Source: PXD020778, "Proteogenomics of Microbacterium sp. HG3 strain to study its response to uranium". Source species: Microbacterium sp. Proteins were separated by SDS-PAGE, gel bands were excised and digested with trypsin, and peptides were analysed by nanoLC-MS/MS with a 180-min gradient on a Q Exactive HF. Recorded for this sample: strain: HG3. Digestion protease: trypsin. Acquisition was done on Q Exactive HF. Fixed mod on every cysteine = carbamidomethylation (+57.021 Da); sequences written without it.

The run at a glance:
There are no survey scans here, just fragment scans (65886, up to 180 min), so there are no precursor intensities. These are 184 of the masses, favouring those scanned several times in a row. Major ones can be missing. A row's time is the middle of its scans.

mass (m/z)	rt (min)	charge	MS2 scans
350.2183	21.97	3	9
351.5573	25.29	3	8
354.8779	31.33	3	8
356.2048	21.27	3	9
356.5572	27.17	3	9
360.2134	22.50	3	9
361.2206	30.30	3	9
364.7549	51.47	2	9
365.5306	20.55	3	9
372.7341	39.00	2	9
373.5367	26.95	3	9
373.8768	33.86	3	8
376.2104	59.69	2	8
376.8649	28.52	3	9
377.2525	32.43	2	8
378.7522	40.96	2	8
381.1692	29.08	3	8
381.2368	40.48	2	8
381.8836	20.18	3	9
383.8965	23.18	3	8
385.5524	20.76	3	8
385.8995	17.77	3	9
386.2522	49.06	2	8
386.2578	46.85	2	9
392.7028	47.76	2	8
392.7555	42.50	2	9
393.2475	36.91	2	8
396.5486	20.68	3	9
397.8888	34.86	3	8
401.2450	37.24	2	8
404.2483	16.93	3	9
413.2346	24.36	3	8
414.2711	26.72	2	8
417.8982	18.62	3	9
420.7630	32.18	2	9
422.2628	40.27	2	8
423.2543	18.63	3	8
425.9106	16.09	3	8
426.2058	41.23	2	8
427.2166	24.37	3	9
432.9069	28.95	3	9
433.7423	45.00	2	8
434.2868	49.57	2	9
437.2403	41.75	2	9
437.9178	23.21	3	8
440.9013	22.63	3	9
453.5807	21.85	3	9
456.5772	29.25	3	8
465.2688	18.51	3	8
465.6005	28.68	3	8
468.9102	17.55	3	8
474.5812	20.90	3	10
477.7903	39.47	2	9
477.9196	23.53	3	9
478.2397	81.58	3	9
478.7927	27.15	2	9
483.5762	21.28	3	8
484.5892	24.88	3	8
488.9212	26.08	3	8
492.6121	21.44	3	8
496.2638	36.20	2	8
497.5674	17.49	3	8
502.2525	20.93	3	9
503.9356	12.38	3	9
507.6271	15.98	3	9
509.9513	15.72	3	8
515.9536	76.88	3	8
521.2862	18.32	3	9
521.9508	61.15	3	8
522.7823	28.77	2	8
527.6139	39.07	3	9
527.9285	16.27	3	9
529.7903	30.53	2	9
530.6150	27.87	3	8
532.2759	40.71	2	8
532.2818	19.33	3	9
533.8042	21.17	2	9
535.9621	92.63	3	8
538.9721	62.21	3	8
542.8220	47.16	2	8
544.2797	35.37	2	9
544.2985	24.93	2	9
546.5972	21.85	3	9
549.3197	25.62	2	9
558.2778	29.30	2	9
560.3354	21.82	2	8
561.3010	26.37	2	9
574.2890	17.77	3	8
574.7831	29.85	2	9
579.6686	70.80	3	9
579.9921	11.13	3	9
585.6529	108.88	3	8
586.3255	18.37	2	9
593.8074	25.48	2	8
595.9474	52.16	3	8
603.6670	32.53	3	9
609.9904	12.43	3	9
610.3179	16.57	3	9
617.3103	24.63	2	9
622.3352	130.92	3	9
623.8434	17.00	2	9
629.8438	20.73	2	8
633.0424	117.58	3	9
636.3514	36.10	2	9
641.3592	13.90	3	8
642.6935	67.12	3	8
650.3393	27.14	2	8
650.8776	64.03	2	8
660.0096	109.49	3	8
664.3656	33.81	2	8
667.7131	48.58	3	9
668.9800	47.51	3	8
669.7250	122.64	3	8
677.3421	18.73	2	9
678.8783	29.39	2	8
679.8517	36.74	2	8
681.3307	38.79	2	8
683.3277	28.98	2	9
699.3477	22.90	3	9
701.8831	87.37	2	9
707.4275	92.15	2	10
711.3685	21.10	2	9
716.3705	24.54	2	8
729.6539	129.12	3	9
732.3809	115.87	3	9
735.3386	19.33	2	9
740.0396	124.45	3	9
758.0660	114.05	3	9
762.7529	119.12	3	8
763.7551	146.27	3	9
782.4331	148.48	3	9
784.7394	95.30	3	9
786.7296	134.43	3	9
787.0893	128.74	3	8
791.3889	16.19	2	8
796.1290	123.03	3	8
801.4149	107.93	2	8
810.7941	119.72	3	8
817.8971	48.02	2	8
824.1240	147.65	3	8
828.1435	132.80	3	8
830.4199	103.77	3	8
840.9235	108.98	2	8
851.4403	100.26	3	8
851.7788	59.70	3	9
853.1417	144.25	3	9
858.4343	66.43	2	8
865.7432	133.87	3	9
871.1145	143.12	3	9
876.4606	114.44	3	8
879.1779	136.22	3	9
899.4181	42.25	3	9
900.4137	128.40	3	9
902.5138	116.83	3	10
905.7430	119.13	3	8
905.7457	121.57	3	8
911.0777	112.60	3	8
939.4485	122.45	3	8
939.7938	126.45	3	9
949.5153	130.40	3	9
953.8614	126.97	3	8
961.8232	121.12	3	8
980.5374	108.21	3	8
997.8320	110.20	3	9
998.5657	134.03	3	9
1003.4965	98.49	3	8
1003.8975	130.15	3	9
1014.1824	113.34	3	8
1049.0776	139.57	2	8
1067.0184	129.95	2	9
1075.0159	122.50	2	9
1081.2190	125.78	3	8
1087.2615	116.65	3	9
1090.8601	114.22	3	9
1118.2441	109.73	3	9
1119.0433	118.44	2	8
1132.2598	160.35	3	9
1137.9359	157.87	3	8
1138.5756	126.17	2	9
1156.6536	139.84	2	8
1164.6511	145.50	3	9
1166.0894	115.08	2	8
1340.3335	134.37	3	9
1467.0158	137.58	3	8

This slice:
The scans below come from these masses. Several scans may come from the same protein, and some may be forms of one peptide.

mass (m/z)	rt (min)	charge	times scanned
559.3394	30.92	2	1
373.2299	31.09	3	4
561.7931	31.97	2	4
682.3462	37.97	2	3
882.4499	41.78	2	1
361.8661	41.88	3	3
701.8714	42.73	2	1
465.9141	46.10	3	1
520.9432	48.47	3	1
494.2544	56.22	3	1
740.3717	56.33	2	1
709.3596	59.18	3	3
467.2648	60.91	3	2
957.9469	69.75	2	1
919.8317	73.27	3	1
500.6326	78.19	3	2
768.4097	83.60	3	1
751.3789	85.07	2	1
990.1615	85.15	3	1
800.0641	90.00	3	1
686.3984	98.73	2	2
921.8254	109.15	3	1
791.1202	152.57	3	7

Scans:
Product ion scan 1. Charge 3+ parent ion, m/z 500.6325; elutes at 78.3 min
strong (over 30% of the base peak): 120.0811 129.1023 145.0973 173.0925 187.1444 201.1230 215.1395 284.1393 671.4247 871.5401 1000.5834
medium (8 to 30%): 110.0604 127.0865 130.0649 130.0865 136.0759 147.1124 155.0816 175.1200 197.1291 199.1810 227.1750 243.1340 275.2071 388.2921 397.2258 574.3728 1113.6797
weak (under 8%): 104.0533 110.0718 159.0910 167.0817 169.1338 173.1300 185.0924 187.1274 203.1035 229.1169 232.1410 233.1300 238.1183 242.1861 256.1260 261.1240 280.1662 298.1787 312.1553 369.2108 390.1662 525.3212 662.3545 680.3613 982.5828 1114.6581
Ion assignments:
m/z 147.1124: y(1)
m/z 275.2071: y(2)
m/z 388.2921: y(3)
m/z 574.3728: y(4)
m/z 671.4247: y(5)
m/z 871.5401: y(7)
m/z 1000.5834: y(8)
m/z 173.0925: b(2)
m/z 129.1023: y(1)-H2O
m/z 130.0865: y(1)-NH3
m/z 982.5828: y(8)-H2O
m/z 155.0816: b(2)-H2O
m/z 256.1260: b(3)-H2O
m/z 369.2108: b(4)-H2O
m/z 145.0973: a(2)
m/z 280.1662: int. SLP-H2O
m/z 298.1787: int. SLP
m/z 397.2258: int. LPW
m/z 525.3212: int. PWLK
m/z 159.0910: imm(W)
Candidate: ATTLIESLPWLKK - 99%

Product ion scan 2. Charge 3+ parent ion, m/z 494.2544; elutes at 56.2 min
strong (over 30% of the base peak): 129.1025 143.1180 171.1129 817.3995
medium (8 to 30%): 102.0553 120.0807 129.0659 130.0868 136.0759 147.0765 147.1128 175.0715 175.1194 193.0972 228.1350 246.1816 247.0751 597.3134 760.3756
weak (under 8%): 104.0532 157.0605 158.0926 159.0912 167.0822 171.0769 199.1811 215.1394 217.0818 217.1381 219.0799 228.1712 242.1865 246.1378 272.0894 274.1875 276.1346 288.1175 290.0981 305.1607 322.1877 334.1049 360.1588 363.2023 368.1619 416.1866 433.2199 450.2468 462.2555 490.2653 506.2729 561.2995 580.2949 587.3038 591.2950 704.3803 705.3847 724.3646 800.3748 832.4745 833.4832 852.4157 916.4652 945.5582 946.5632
Ion assignments:
m/z 175.1194: y(1)
m/z 274.1875: y(2)
m/z 490.2653: y(4)
m/z 561.2995: y(5)
m/z 724.3646: y(6)
m/z 852.4157: y(8)
m/z 217.0818: b(2)
m/z 288.1175: b(3)
m/z 158.0926: y(1)-NH3
m/z 102.0553: imm(E)
m/z 136.0759: imm(Y)
Candidate: TDAIAGVGAYASEVR at M+1 - 90%

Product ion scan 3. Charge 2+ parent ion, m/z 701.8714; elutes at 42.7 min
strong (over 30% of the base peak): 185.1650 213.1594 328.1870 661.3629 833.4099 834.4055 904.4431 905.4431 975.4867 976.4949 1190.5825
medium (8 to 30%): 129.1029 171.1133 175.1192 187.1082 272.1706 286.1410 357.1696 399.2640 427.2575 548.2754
Ion assignments: none
Candidate: unknown
Part of the spectrum fits: VIDVAAGDLGSSAAR, 2+, precursor 701.37. Ions: y(1) 175.1192, b(2) 213.1594, b(3) 328.1870, b(4) 427.2575, y(6) 548.2754, y(7) 661.3629, y(9) 833.4099, y(10) 904.4431, y(11) 975.4867

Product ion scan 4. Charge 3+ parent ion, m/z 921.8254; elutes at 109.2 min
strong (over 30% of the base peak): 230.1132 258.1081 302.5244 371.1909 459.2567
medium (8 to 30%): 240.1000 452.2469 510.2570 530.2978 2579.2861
Ion assignments:
m/z 459.2567: y(5)
m/z 530.2978: y(6)
m/z 258.1081: b(2)
m/z 371.1909: b(3)
m/z 240.1000: b(2)-H2O
m/z 452.2469: b(4)-H2O
m/z 510.2570: b(5)-NH3
m/z 230.1132: a(2)
Candidate: QEIVGLVLASM[Oxidation]LAEGHVLLEDAPGTGK - 60%

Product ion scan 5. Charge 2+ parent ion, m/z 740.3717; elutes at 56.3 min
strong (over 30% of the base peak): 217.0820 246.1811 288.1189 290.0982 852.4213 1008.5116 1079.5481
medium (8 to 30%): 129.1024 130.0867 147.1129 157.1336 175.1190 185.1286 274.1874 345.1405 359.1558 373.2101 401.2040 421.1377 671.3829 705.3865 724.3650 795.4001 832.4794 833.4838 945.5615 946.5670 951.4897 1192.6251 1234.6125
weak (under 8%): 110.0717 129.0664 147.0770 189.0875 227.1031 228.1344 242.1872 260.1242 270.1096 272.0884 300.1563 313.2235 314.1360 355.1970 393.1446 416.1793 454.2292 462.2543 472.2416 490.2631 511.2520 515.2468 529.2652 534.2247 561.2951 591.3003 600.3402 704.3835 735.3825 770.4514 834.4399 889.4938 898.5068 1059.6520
Ion assignments:
m/z 175.1190: y(1)
m/z 274.1874: y(2)
m/z 490.2631: y(4)
m/z 561.2951: y(5)
m/z 724.3650: y(6)
m/z 795.4001: y(7)
m/z 852.4213: y(8)
m/z 951.4897: y(9)
m/z 1008.5116: y(10)
m/z 1079.5481: y(11)
m/z 1192.6251: y(12)
m/z 217.0820: b(2)
m/z 288.1189: b(3)
m/z 401.2040: b(4)
m/z 472.2416: b(5)
m/z 529.2652: b(6)
m/z 270.1096: b(3)-H2O
m/z 454.2292: b(5)-H2O
m/z 511.2520: b(6)-H2O
m/z 189.0875: a(2)
m/z 260.1242: a(3)
m/z 373.2101: a(4)
m/z 129.0664: int. AG
m/z 157.1336: int. AI-CO
m/z 185.1286: int. AI
m/z 228.1344: int. AGV
m/z 300.1563: int. DAI
Candidate: TDAIAGVGAYASEVR - 90%
Apparently also in the isolation window: SSDMILKLETDVK, 2+, precursor 739.89. Ions: y(1) 147.1129, y(2) 246.1811, b(3) 290.0982, b(4) 421.1377, y(4) 462.2543, b(5) 534.2247, y(5) 591.3003, y(6) 704.3835, y(7) 832.4794, y(8) 945.5615

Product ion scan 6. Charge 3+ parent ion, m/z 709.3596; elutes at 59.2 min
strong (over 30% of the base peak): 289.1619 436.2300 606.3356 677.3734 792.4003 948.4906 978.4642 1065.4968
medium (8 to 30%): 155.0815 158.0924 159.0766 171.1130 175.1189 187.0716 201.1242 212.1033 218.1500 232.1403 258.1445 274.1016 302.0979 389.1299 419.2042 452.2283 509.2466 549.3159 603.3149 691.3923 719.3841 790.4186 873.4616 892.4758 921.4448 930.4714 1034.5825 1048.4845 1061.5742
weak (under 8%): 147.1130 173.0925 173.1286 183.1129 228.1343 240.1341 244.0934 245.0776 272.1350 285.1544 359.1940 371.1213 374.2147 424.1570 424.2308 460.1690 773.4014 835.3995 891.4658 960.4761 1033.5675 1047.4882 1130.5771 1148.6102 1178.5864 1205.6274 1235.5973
Ion assignments:
m/z 175.1189: y(1)
m/z 232.1403: y(2)
m/z 289.1619: y(3)
m/z 436.2300: y(4)
m/z 549.3159: y(5)
m/z 606.3356: y(6)
m/z 677.3734: y(7)
m/z 792.4003: y(8)
m/z 921.4448: y(9)
m/z 978.4642: y(10)
m/z 1065.4968: y(11)
m/z 1178.5864: y(12)
m/z 1235.5973: y(13)
m/z 228.1343: b(2)
m/z 452.2283: b(4)
m/z 509.2466: b(5)
m/z 719.3841: b(7)
m/z 790.4186: b(8)
m/z 891.4658: b(9)
m/z 948.4906: b(10)
m/z 1061.5742: b(11)
m/z 1148.6102: b(12)
m/z 1205.6274: b(13)
m/z 603.3149: b(13)²⁺
m/z 158.0924: y(1)-NH3
m/z 272.1350: y(3)-NH3
m/z 419.2042: y(4)-NH3
m/z 1047.4882: y(11)-H2O
m/z 773.4014: b(8)-NH3
m/z 873.4616: b(9)-H2O
m/z 930.4714: b(10)-H2O
m/z 424.2308: a(4)
m/z 691.3923: a(7)
m/z 155.0815: int. GP
m/z 159.0766: int. TG
m/z 171.1130: int. GL
m/z 173.0925: int. AT
m/z 173.1286: int. LS-CO
m/z 183.1129: int. LS-H2O
m/z 187.0716: int. GE
m/z 201.1242: int. LS
m/z 240.1341: int. GLS-H2O
m/z 244.0934: int. DAG
m/z 245.0776: int. ED
m/z 258.1445: int. GLS
m/z 274.1016: int. SGE
m/z 302.0979: int. GED
m/z 359.1940: int. TGLS
m/z 389.1299: int. SGED
m/z 892.4758: b(9) M+1
Candidate: INSHGPIATGLSGEDAGLFGGR - 99%

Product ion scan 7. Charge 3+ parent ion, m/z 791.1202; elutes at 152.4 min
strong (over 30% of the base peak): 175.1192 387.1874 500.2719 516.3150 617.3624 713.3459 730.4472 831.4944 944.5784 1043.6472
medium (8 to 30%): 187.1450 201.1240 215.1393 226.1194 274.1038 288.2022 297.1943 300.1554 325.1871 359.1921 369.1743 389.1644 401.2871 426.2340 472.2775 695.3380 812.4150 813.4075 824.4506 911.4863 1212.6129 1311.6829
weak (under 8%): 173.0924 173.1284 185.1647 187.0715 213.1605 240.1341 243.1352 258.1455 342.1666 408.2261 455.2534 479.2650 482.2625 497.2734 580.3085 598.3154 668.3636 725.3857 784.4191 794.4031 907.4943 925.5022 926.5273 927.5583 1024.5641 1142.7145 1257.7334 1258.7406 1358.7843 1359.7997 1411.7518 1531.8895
Ion assignments: none
Candidate: none found

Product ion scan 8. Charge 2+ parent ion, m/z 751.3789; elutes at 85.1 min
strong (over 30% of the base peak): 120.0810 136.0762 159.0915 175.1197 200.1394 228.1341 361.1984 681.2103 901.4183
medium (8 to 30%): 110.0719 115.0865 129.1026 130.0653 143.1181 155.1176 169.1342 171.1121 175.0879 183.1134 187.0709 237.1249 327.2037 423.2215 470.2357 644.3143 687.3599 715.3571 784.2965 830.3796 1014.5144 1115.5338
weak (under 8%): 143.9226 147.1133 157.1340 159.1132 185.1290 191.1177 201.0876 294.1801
Ion assignments:
m/z 175.1197: y(1)
m/z 361.1984: y(2)
m/z 644.3143: y(5)
m/z 715.3571: y(6)
m/z 830.3796: y(7)
m/z 901.4183: y(8)
m/z 1014.5144: y(9)
m/z 1115.5338: y(10)
m/z 183.1134: b(2)-H2O
m/z 470.2357: b(4)-H2O
m/z 159.0915: imm(W)
Candidate: LSWTIADAPADWR - 99%

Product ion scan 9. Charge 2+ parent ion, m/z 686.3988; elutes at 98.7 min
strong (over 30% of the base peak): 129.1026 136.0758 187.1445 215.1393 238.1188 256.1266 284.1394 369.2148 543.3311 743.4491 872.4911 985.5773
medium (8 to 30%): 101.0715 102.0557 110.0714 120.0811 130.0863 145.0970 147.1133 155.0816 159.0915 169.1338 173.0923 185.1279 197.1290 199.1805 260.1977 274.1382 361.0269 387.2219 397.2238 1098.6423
Against scan 1, this peptide measures about 128.09 Da lighter. The peaks in common include that scan's b(2) and y(1). Shifted by that mass: that scan's y(3) to 260.1977 (y(2) here), y(5) to 543.3311 (y(4) here), y(7) to 743.4491 (y(6) here), y(8) to 872.4911 (y(7) here).
Ion assignments:
m/z 147.1133: y(1)
m/z 260.1977: y(2)
m/z 543.3311: y(4)
m/z 743.4491: y(6)
m/z 872.4911: y(7)
m/z 985.5773: y(8)
m/z 173.0923: b(2)
m/z 274.1382: b(3)
m/z 387.2219: b(4)
m/z 129.1026: y(1)-H2O
m/z 130.0863: y(1)-NH3
m/z 155.0816: b(2)-H2O
m/z 256.1266: b(3)-H2O
m/z 369.2148: b(4)-H2O
m/z 145.0970: a(2)
m/z 187.1445: int. TL-CO
m/z 197.1290: int. TL-H2O
m/z 215.1393: int. TL
m/z 284.1394: int. PW
m/z 397.2238: int. LPW
m/z 102.0557: imm(E)
m/z 159.0915: imm(W)
Candidate: ATTLIESLPWLK - 99%

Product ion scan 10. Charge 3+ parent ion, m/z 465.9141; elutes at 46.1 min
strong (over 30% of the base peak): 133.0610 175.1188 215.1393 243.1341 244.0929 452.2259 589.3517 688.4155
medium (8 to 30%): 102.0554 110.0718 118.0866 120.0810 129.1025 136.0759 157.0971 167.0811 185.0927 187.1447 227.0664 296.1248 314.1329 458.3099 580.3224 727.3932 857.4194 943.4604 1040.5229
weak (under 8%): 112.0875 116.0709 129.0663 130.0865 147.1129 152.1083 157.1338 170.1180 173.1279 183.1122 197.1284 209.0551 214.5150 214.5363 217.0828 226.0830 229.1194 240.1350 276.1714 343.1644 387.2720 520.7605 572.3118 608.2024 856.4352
Ion assignments:
m/z 175.1188: y(1)
m/z 452.2259: y(4)
m/z 580.3224: y(5)
m/z 727.3932: y(6)
m/z 856.4352: y(7)
m/z 943.4604: y(8)
m/z 1040.5229: y(9)
m/z 520.7605: y(9)²⁺
m/z 243.1341: b(2)
m/z 215.1393: a(2)
m/z 157.0971: int. PS-CO
m/z 167.0811: int. PS-H2O
m/z 185.0927: int. PS
m/z 217.0828: int. SE
m/z 276.1714: int. FK
m/z 296.1248: int. PSE-H2O
m/z 314.1329: int. PSE
m/z 102.0554: imm(E)
m/z 112.0875: imm(R-NH3)
m/z 120.0810: imm(F)
m/z 136.0759: imm(Y)
Candidate: LEIPSEFKGGYR - 99%

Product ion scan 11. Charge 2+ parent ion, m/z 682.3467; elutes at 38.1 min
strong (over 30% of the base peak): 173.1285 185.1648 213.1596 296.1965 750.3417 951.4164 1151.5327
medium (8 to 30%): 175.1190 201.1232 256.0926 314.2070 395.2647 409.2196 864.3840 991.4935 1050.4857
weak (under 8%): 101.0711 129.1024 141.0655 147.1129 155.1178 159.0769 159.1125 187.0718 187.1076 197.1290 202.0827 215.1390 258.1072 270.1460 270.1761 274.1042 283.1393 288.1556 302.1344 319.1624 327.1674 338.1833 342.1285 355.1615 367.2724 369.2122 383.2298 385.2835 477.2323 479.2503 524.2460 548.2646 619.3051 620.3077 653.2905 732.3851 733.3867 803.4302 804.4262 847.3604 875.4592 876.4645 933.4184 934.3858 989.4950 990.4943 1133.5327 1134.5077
Ion assignments:
m/z 175.1190: y(1)
m/z 338.1833: y(2)
m/z 409.2196: y(3)
m/z 524.2460: y(4)
m/z 653.2905: y(5)
m/z 750.3417: y(6)
m/z 864.3840: y(7)
m/z 951.4164: y(8)
m/z 1050.4857: y(9)
m/z 1151.5327: y(10)
m/z 213.1596: b(2)
m/z 314.2070: b(3)
m/z 847.3604: y(7)-NH3
m/z 934.3858: y(8)-NH3
m/z 1133.5327: y(10)-H2O
m/z 1134.5077: y(10)-NH3
m/z 296.1965: b(3)-H2O
m/z 395.2647: b(4)-H2O
m/z 185.1648: a(2)
m/z 159.1125: int. VS-CO
m/z 173.1285: int. TV-CO
m/z 187.1076: int. VS
m/z 197.1290: int. IT-H2O
m/z 201.1232: int. TV
m/z 202.0827: int. SN
m/z 215.1390: int. IT
m/z 270.1460: int. TVS-H2O
m/z 288.1556: int. TVS
m/z 342.1285: int. PED
Candidate: VITVSNPEDAYR - 99%
Apparently also in the isolation window: ADSVDAALAASAGDK, 2+, precursor 681.33. Ions: y(1) 147.1129, b(2) 187.0718, b(3) 274.1042, y(3) 319.1624, y(5) 477.2323, y(6) 548.2646, y(7) 619.3051, y(8) 732.3851, y(9) 803.4302, y(11) 989.4950

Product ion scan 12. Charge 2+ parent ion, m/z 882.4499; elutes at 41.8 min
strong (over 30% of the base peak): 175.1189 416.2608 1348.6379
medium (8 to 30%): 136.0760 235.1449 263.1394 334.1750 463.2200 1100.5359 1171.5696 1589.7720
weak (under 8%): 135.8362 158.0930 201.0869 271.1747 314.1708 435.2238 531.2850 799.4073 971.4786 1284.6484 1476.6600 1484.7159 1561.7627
Ion assignments:
m/z 175.1189: y(1)
m/z 416.2608: y(4)
m/z 531.2850: y(5)
m/z 263.1394: b(2)
m/z 334.1750: b(3)
m/z 463.2200: b(4)
m/z 1348.6379: b(12)
m/z 1589.7720: b(15)
m/z 158.0930: y(1)-NH3
m/z 271.1747: y(2)-NH3
m/z 799.4073: y(7)-NH3
m/z 971.4786: y(9)-NH3
m/z 1100.5359: y(10)-NH3
m/z 1171.5696: y(11)-NH3
m/z 1284.6484: y(12)-NH3
m/z 1484.7159: y(14)-NH3
m/z 235.1449: a(2)
m/z 435.2238: a(4)
m/z 201.0869: int. AE
m/z 314.1708: int. AEL
m/z 136.0760: imm(Y)
Candidate: YVAELAEATREDGAIR - 90%

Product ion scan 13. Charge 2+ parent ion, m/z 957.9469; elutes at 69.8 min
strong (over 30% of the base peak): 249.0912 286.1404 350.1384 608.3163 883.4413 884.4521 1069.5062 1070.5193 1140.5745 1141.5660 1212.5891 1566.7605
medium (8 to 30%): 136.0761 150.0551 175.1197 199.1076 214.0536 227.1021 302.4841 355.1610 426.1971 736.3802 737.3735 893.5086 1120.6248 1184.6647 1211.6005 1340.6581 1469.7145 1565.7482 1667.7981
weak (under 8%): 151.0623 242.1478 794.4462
Ion assignments:
m/z 175.1197: y(1)
m/z 608.3163: y(5)
m/z 736.3802: y(6)
m/z 883.4413: y(7)
m/z 1140.5745: y(9)
m/z 1211.6005: y(10)
m/z 1565.7482: y(13)
m/z 249.0912: b(2)
m/z 350.1384: b(3)
m/z 286.1404: b(3)-CH4SO
m/z 355.1610: int. PEQ
m/z 426.1971: int. PEQA
m/z 884.4521: y(7) M+1
Candidate: TM[Oxidation]TPEQAAWFQGTFQR - 98%

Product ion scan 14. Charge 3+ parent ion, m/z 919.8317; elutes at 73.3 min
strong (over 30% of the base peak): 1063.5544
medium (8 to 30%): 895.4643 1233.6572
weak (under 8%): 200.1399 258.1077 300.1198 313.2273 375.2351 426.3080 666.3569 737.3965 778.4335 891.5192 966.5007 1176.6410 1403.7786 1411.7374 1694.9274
Ion assignments:
m/z 375.2351: y(3)
m/z 666.3569: y(5)
m/z 737.3965: y(6)
m/z 895.4643: y(8)
m/z 966.5007: y(9)
m/z 1063.5544: y(10)
m/z 1176.6410: y(11)
m/z 1233.6572: y(12)
m/z 1403.7786: y(14)
m/z 313.2273: b(3)
m/z 426.3080: b(4)
m/z 1411.7374: b(15)
m/z 1694.9274: b(18)
m/z 200.1399: int. AK
m/z 258.1077: int. AEG
m/z 300.1198: int. PDS
Candidate: LAKLPDSVTTAEGAGIGIPAGTAYQSLR - 90%

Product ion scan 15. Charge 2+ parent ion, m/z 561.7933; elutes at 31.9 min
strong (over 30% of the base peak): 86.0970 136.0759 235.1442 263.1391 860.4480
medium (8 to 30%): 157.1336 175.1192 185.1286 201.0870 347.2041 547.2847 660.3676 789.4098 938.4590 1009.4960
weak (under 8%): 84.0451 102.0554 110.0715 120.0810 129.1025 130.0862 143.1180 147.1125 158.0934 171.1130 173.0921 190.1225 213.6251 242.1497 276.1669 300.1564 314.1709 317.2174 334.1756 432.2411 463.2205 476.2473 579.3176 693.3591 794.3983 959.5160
Compared with scan 12, the neutral mass is about 641.31 Da lighter. Shared peaks include that scan's b(2), b(3), b(4) and y(1).
Ion assignments:
m/z 175.1192: y(1)
m/z 276.1669: y(2)
m/z 347.2041: y(3)
m/z 476.2473: y(4)
m/z 547.2847: y(5)
m/z 660.3676: y(6)
m/z 789.4098: y(7)
m/z 860.4480: y(8)
m/z 959.5160: y(9)
m/z 263.1391: b(2)
m/z 334.1756: b(3)
m/z 463.2205: b(4)
m/z 158.0934: y(1)-NH3
m/z 235.1442: a(2)
m/z 143.1180: int. VA-CO
m/z 157.1336: int. LA-CO
m/z 171.1130: int. VA
m/z 173.0921: int. AT
m/z 185.1286: int. LA
m/z 201.0870: int. AE
m/z 300.1564: int. VAE
m/z 314.1709: int. AEL
m/z 84.0451: imm(E-H2O)
m/z 86.0970: imm(L/I)
m/z 102.0554: imm(E)
m/z 136.0759: imm(Y)
Candidate: YVAELAEATR - 99%

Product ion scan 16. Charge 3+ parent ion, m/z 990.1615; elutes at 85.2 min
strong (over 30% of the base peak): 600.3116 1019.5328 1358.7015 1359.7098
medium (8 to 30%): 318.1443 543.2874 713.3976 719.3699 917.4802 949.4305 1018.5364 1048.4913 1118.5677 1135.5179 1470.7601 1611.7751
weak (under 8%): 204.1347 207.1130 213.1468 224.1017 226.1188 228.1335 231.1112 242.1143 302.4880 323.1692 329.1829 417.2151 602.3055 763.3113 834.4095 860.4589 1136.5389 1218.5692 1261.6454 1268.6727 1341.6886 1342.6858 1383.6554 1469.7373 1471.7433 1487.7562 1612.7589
Ion assignments:
m/z 204.1347: y(2)
m/z 543.2874: y(6)
m/z 600.3116: y(7)
m/z 713.3976: y(8)
m/z 860.4589: y(9)
m/z 917.4802: y(10)
m/z 1018.5364: y(11)
m/z 1261.6454: y(14)
m/z 1358.7015: y(15)
m/z 719.3699: b(7)
m/z 834.4095: b(8)
m/z 949.4305: b(9)
m/z 1048.4913: b(10)
m/z 1135.5179: b(11)
m/z 1383.6554: b(13)
m/z 1341.6886: y(15)-NH3
m/z 1469.7373: y(16)-NH3
m/z 224.1017: int. PGS-H2O
m/z 226.1188: int. QP
m/z 228.1335: int. VQ
m/z 242.1143: int. PGS
m/z 329.1829: int. TVQ
m/z 1019.5328: y(11) M+1
m/z 1342.6858: y(15)-NH3 M+1
m/z 1359.7098: y(15) M+1
Candidate: FGDKTAVDDVSFTVQPGSVTGFLGPNGAGK - 99%

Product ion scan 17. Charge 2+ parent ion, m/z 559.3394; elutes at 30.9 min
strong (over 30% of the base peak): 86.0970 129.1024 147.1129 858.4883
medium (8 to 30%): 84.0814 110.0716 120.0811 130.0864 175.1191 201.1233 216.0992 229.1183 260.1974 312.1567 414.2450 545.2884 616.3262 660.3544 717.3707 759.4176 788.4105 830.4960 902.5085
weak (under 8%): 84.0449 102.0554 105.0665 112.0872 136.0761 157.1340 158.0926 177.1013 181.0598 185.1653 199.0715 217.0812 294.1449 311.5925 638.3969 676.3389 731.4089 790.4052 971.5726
Ion assignments:
m/z 147.1129: y(1)
m/z 260.1974: y(2)
m/z 660.3544: b(5)
m/z 759.4176: b(6)
m/z 858.4883: b(7)
m/z 971.5726: b(8)
m/z 129.1024: y(1)-H2O
m/z 130.0864: y(1)-NH3
m/z 830.4960: a(7)
m/z 84.0449: imm(Q-NH3)
m/z 84.0814: imm(K-NH3)
m/z 86.0970: imm(L/I)
m/z 112.0872: imm(R-NH3)
m/z 120.0811: imm(F)
Candidate: FRDQIVVIK - 95%

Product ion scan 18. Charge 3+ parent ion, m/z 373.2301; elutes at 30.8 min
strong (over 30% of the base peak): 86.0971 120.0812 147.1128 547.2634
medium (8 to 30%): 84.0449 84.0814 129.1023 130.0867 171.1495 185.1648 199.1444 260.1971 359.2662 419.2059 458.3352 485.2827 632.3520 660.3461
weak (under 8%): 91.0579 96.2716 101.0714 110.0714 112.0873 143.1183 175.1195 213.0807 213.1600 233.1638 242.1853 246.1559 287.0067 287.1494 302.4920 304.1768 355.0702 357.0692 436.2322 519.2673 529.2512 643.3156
The same neutral mass as scan 17, in a different charge state and at about the same time. The peaks in common include that scan's b(5), y(1) and y(2).
Ion assignments:
m/z 147.1128: y(1)
m/z 260.1971: y(2)
m/z 359.2662: y(3)
m/z 458.3352: y(4)
m/z 304.1768: b(2)
m/z 419.2059: b(3)
m/z 547.2634: b(4)
m/z 660.3461: b(5)
m/z 129.1023: y(1)-H2O
m/z 130.0867: y(1)-NH3
m/z 242.1853: y(2)-H2O
m/z 287.1494: b(2)-NH3
m/z 529.2512: b(4)-H2O
m/z 643.3156: b(5)-NH3
m/z 519.2673: a(4)
m/z 632.3520: a(5)
m/z 171.1495: int. VV-CO
m/z 185.1648: int. IV-CO
m/z 199.1444: int. VV
m/z 213.1600: int. IV
m/z 84.0449: imm(Q-NH3)
m/z 84.0814: imm(K-NH3)
m/z 86.0971: imm(L/I)
m/z 101.0714: imm(Q)
m/z 112.0873: imm(R-NH3)
m/z 120.0812: imm(F)
Candidate: FRDQIVVIK - 99%

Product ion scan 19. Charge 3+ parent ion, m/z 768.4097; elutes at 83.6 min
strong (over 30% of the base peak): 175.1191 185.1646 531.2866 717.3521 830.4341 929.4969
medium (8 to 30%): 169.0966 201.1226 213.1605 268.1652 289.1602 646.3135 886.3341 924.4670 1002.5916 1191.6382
Ion assignments:
m/z 175.1191: y(1)
m/z 289.1602: y(2)
m/z 531.2866: y(4)
m/z 646.3135: y(5)
m/z 717.3521: y(6)
m/z 830.4341: y(7)
m/z 929.4969: y(8)
m/z 185.1646: int. IV-CO
m/z 201.1226: int. SI
m/z 213.1605: int. IV
m/z 268.1652: int. GPI
Candidate: FEFHKGPIFASIVLADEINR - 90%

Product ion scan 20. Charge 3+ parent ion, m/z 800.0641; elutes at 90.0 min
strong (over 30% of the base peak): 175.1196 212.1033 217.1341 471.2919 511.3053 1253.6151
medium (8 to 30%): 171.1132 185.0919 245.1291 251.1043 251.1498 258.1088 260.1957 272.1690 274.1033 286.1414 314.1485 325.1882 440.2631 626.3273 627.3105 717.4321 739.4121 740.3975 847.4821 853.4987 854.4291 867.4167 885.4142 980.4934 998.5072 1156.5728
Ion assignments:
m/z 175.1196: y(1)
m/z 272.1690: y(2)
m/z 440.2631: y(4)
m/z 511.3053: y(5)
m/z 626.3273: y(6)
m/z 739.4121: y(7)
m/z 854.4291: y(8)
m/z 1156.5728: y(12)
m/z 1253.6151: y(13)
m/z 627.3105: y(13)²⁺
m/z 251.1498: b(2)
m/z 885.4142: b(7)
m/z 998.5072: b(8)
m/z 867.4167: b(7)-H2O
m/z 980.4934: b(8)-H2O
m/z 212.1033: int. PGG
m/z 217.1341: int. FP-CO
m/z 245.1291: int. FP
Candidate: LHEFAWTLFPGGSTDLDAPAPR - 99%

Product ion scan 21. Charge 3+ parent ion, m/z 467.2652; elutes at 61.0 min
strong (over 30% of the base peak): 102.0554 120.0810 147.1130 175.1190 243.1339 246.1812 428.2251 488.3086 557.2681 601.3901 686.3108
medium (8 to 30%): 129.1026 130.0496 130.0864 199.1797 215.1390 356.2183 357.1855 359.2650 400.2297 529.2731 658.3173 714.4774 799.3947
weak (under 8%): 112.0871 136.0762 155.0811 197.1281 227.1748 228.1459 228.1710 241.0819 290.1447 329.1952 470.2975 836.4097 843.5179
Ion assignments:
m/z 147.1130: y(1)
m/z 246.1812: y(2)
m/z 359.2650: y(3)
m/z 488.3086: y(4)
m/z 601.3901: y(5)
m/z 714.4774: y(6)
m/z 843.5179: y(7)
m/z 228.1459: b(2)
m/z 357.1855: b(3)
m/z 428.2251: b(4)
m/z 557.2681: b(5)
m/z 686.3108: b(6)
m/z 799.3947: b(7)
m/z 129.1026: y(1)-H2O
m/z 130.0864: y(1)-NH3
m/z 228.1710: y(2)-H2O
m/z 470.2975: y(4)-H2O
m/z 329.1952: a(3)
m/z 400.2297: a(4)
m/z 529.2731: a(5)
m/z 658.3173: a(6)
m/z 199.1797: int. LL-CO
m/z 215.1390: int. EL-CO
m/z 227.1748: int. LL
m/z 243.1339: int. EL
m/z 356.2183: int. ELL
m/z 102.0554: imm(E)
m/z 112.0871: imm(R-NH3)
Candidate: RAEAEELLEIVK - 99%

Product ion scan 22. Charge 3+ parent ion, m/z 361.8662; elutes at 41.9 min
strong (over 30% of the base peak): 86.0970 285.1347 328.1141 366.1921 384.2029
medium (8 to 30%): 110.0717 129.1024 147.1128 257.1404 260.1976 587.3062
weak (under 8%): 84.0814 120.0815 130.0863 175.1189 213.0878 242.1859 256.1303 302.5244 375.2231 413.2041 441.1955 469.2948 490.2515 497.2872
Ion assignments:
m/z 147.1128: y(1)
m/z 260.1976: y(2)
m/z 375.2231: y(3)
m/z 490.2515: y(4)
m/z 587.3062: y(5)
m/z 285.1347: b(2)
m/z 384.2029: b(3)
m/z 497.2872: b(4)
m/z 129.1024: y(1)-H2O
m/z 130.0863: y(1)-NH3
m/z 242.1859: y(2)-H2O
m/z 366.1921: b(3)-H2O
m/z 257.1404: a(2)
m/z 469.2948: a(4)
m/z 213.0878: int. PD
m/z 328.1141: int. PDD
m/z 441.1955: int. LPDD
m/z 84.0814: imm(K-NH3)
m/z 86.0970: imm(L/I)
m/z 110.0717: imm(H)
m/z 120.0815: imm(F)
Candidate: HFVLPDDIK - 99%

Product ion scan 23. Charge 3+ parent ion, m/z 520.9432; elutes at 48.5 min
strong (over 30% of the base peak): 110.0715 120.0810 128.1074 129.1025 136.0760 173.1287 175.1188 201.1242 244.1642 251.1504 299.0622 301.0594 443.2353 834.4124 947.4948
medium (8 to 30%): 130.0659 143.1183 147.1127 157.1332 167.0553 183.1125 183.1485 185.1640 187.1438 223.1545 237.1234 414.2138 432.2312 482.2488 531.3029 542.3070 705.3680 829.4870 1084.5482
Ion assignments:
m/z 175.1188: y(1)
m/z 443.2353: y(4)
m/z 542.3070: y(5)
m/z 705.3680: y(6)
m/z 834.4124: y(7)
m/z 947.4948: y(8)
m/z 1084.5482: y(9)
m/z 201.1242: b(2)
m/z 183.1125: b(2)-H2O
m/z 173.1287: a(2)
m/z 223.1545: int. LH-CO
m/z 251.1504: int. LH
m/z 414.2138: int. YLH
m/z 110.0715: imm(H)
m/z 136.0760: imm(Y)
Candidate: VTYLHIEYVGPNR - 99%

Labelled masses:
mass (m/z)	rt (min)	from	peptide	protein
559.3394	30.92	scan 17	FRDQIVVIK	argB
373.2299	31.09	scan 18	FRDQIVVIK	argB
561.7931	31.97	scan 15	YVAELAEATR	MoxR-like ATPase (A0A4Y4B8H6)
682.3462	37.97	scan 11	VITVSNPEDAYR	-
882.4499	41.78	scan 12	YVAELAEATREDGAIR	MoxR-like ATPase (A0A4Y4B8H6)
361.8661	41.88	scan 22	HFVLPDDIK	MoxR-like ATPase (A0A4Y4B8H6)
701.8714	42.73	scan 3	unassigned	-
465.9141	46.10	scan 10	LEIPSEFKGGYR	argB
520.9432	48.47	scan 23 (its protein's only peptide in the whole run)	VTYLHIEYVGPNR	Cation diffusion facilitator transporter (A0A4Y4BBP0) (rests on one peptide)
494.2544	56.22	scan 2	TDAIAGVGAYASEVR at M+1	-
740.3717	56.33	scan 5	TDAIAGVGAYASEVR	-
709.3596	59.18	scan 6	INSHGPIATGLSGEDAGLFGGR	argB
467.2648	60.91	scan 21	RAEAEELLEIVK	-
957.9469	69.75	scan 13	TM[Oxidation]TPEQAAWFQGTFQR	MoxR-like ATPase (A0A4Y4B8H6)
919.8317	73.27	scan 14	LAKLPDSVTTAEGAGIGIPAGTAYQSLR	-
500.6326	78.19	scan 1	ATTLIESLPWLKK	argB
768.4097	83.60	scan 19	FEFHKGPIFASIVLADEINR	MoxR-like ATPase (A0A4Y4B8H6)
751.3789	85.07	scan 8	LSWTIADAPADWR	-
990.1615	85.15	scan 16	FGDKTAVDDVSFTVQPGSVTGFLGPNGAGK	-
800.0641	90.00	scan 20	LHEFAWTLFPGGSTDLDAPAPR	-
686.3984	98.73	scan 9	ATTLIESLPWLK	argB
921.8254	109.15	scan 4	QEIVGLVLASM[Oxidation]LAEGHVLLEDAPGTGK (uncertain)	MoxR-like ATPase (A0A4Y4B8H6), if the peptide is right
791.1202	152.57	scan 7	unassigned	-

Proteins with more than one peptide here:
- Scans 1, 6, 9, 10, 17 and 18: 5 peptides of Acetylglutamate kinase (argB, A0ACD4B9X3, Microbacterium maritypicum). These scans cover residues 16-37, 83-94 and 120-141 of its 305 residues.
- Scans 12, 13, 15, 19 and 22: 5 peptides of MoxR-like ATPase (MLI01_16150, A0A4Y4B8H6, Microbacterium maritypicum). These scans cover residues 2-17, 98-117, 231-246 and 271-279 of its 323 residues. Scan 4 may belong here too.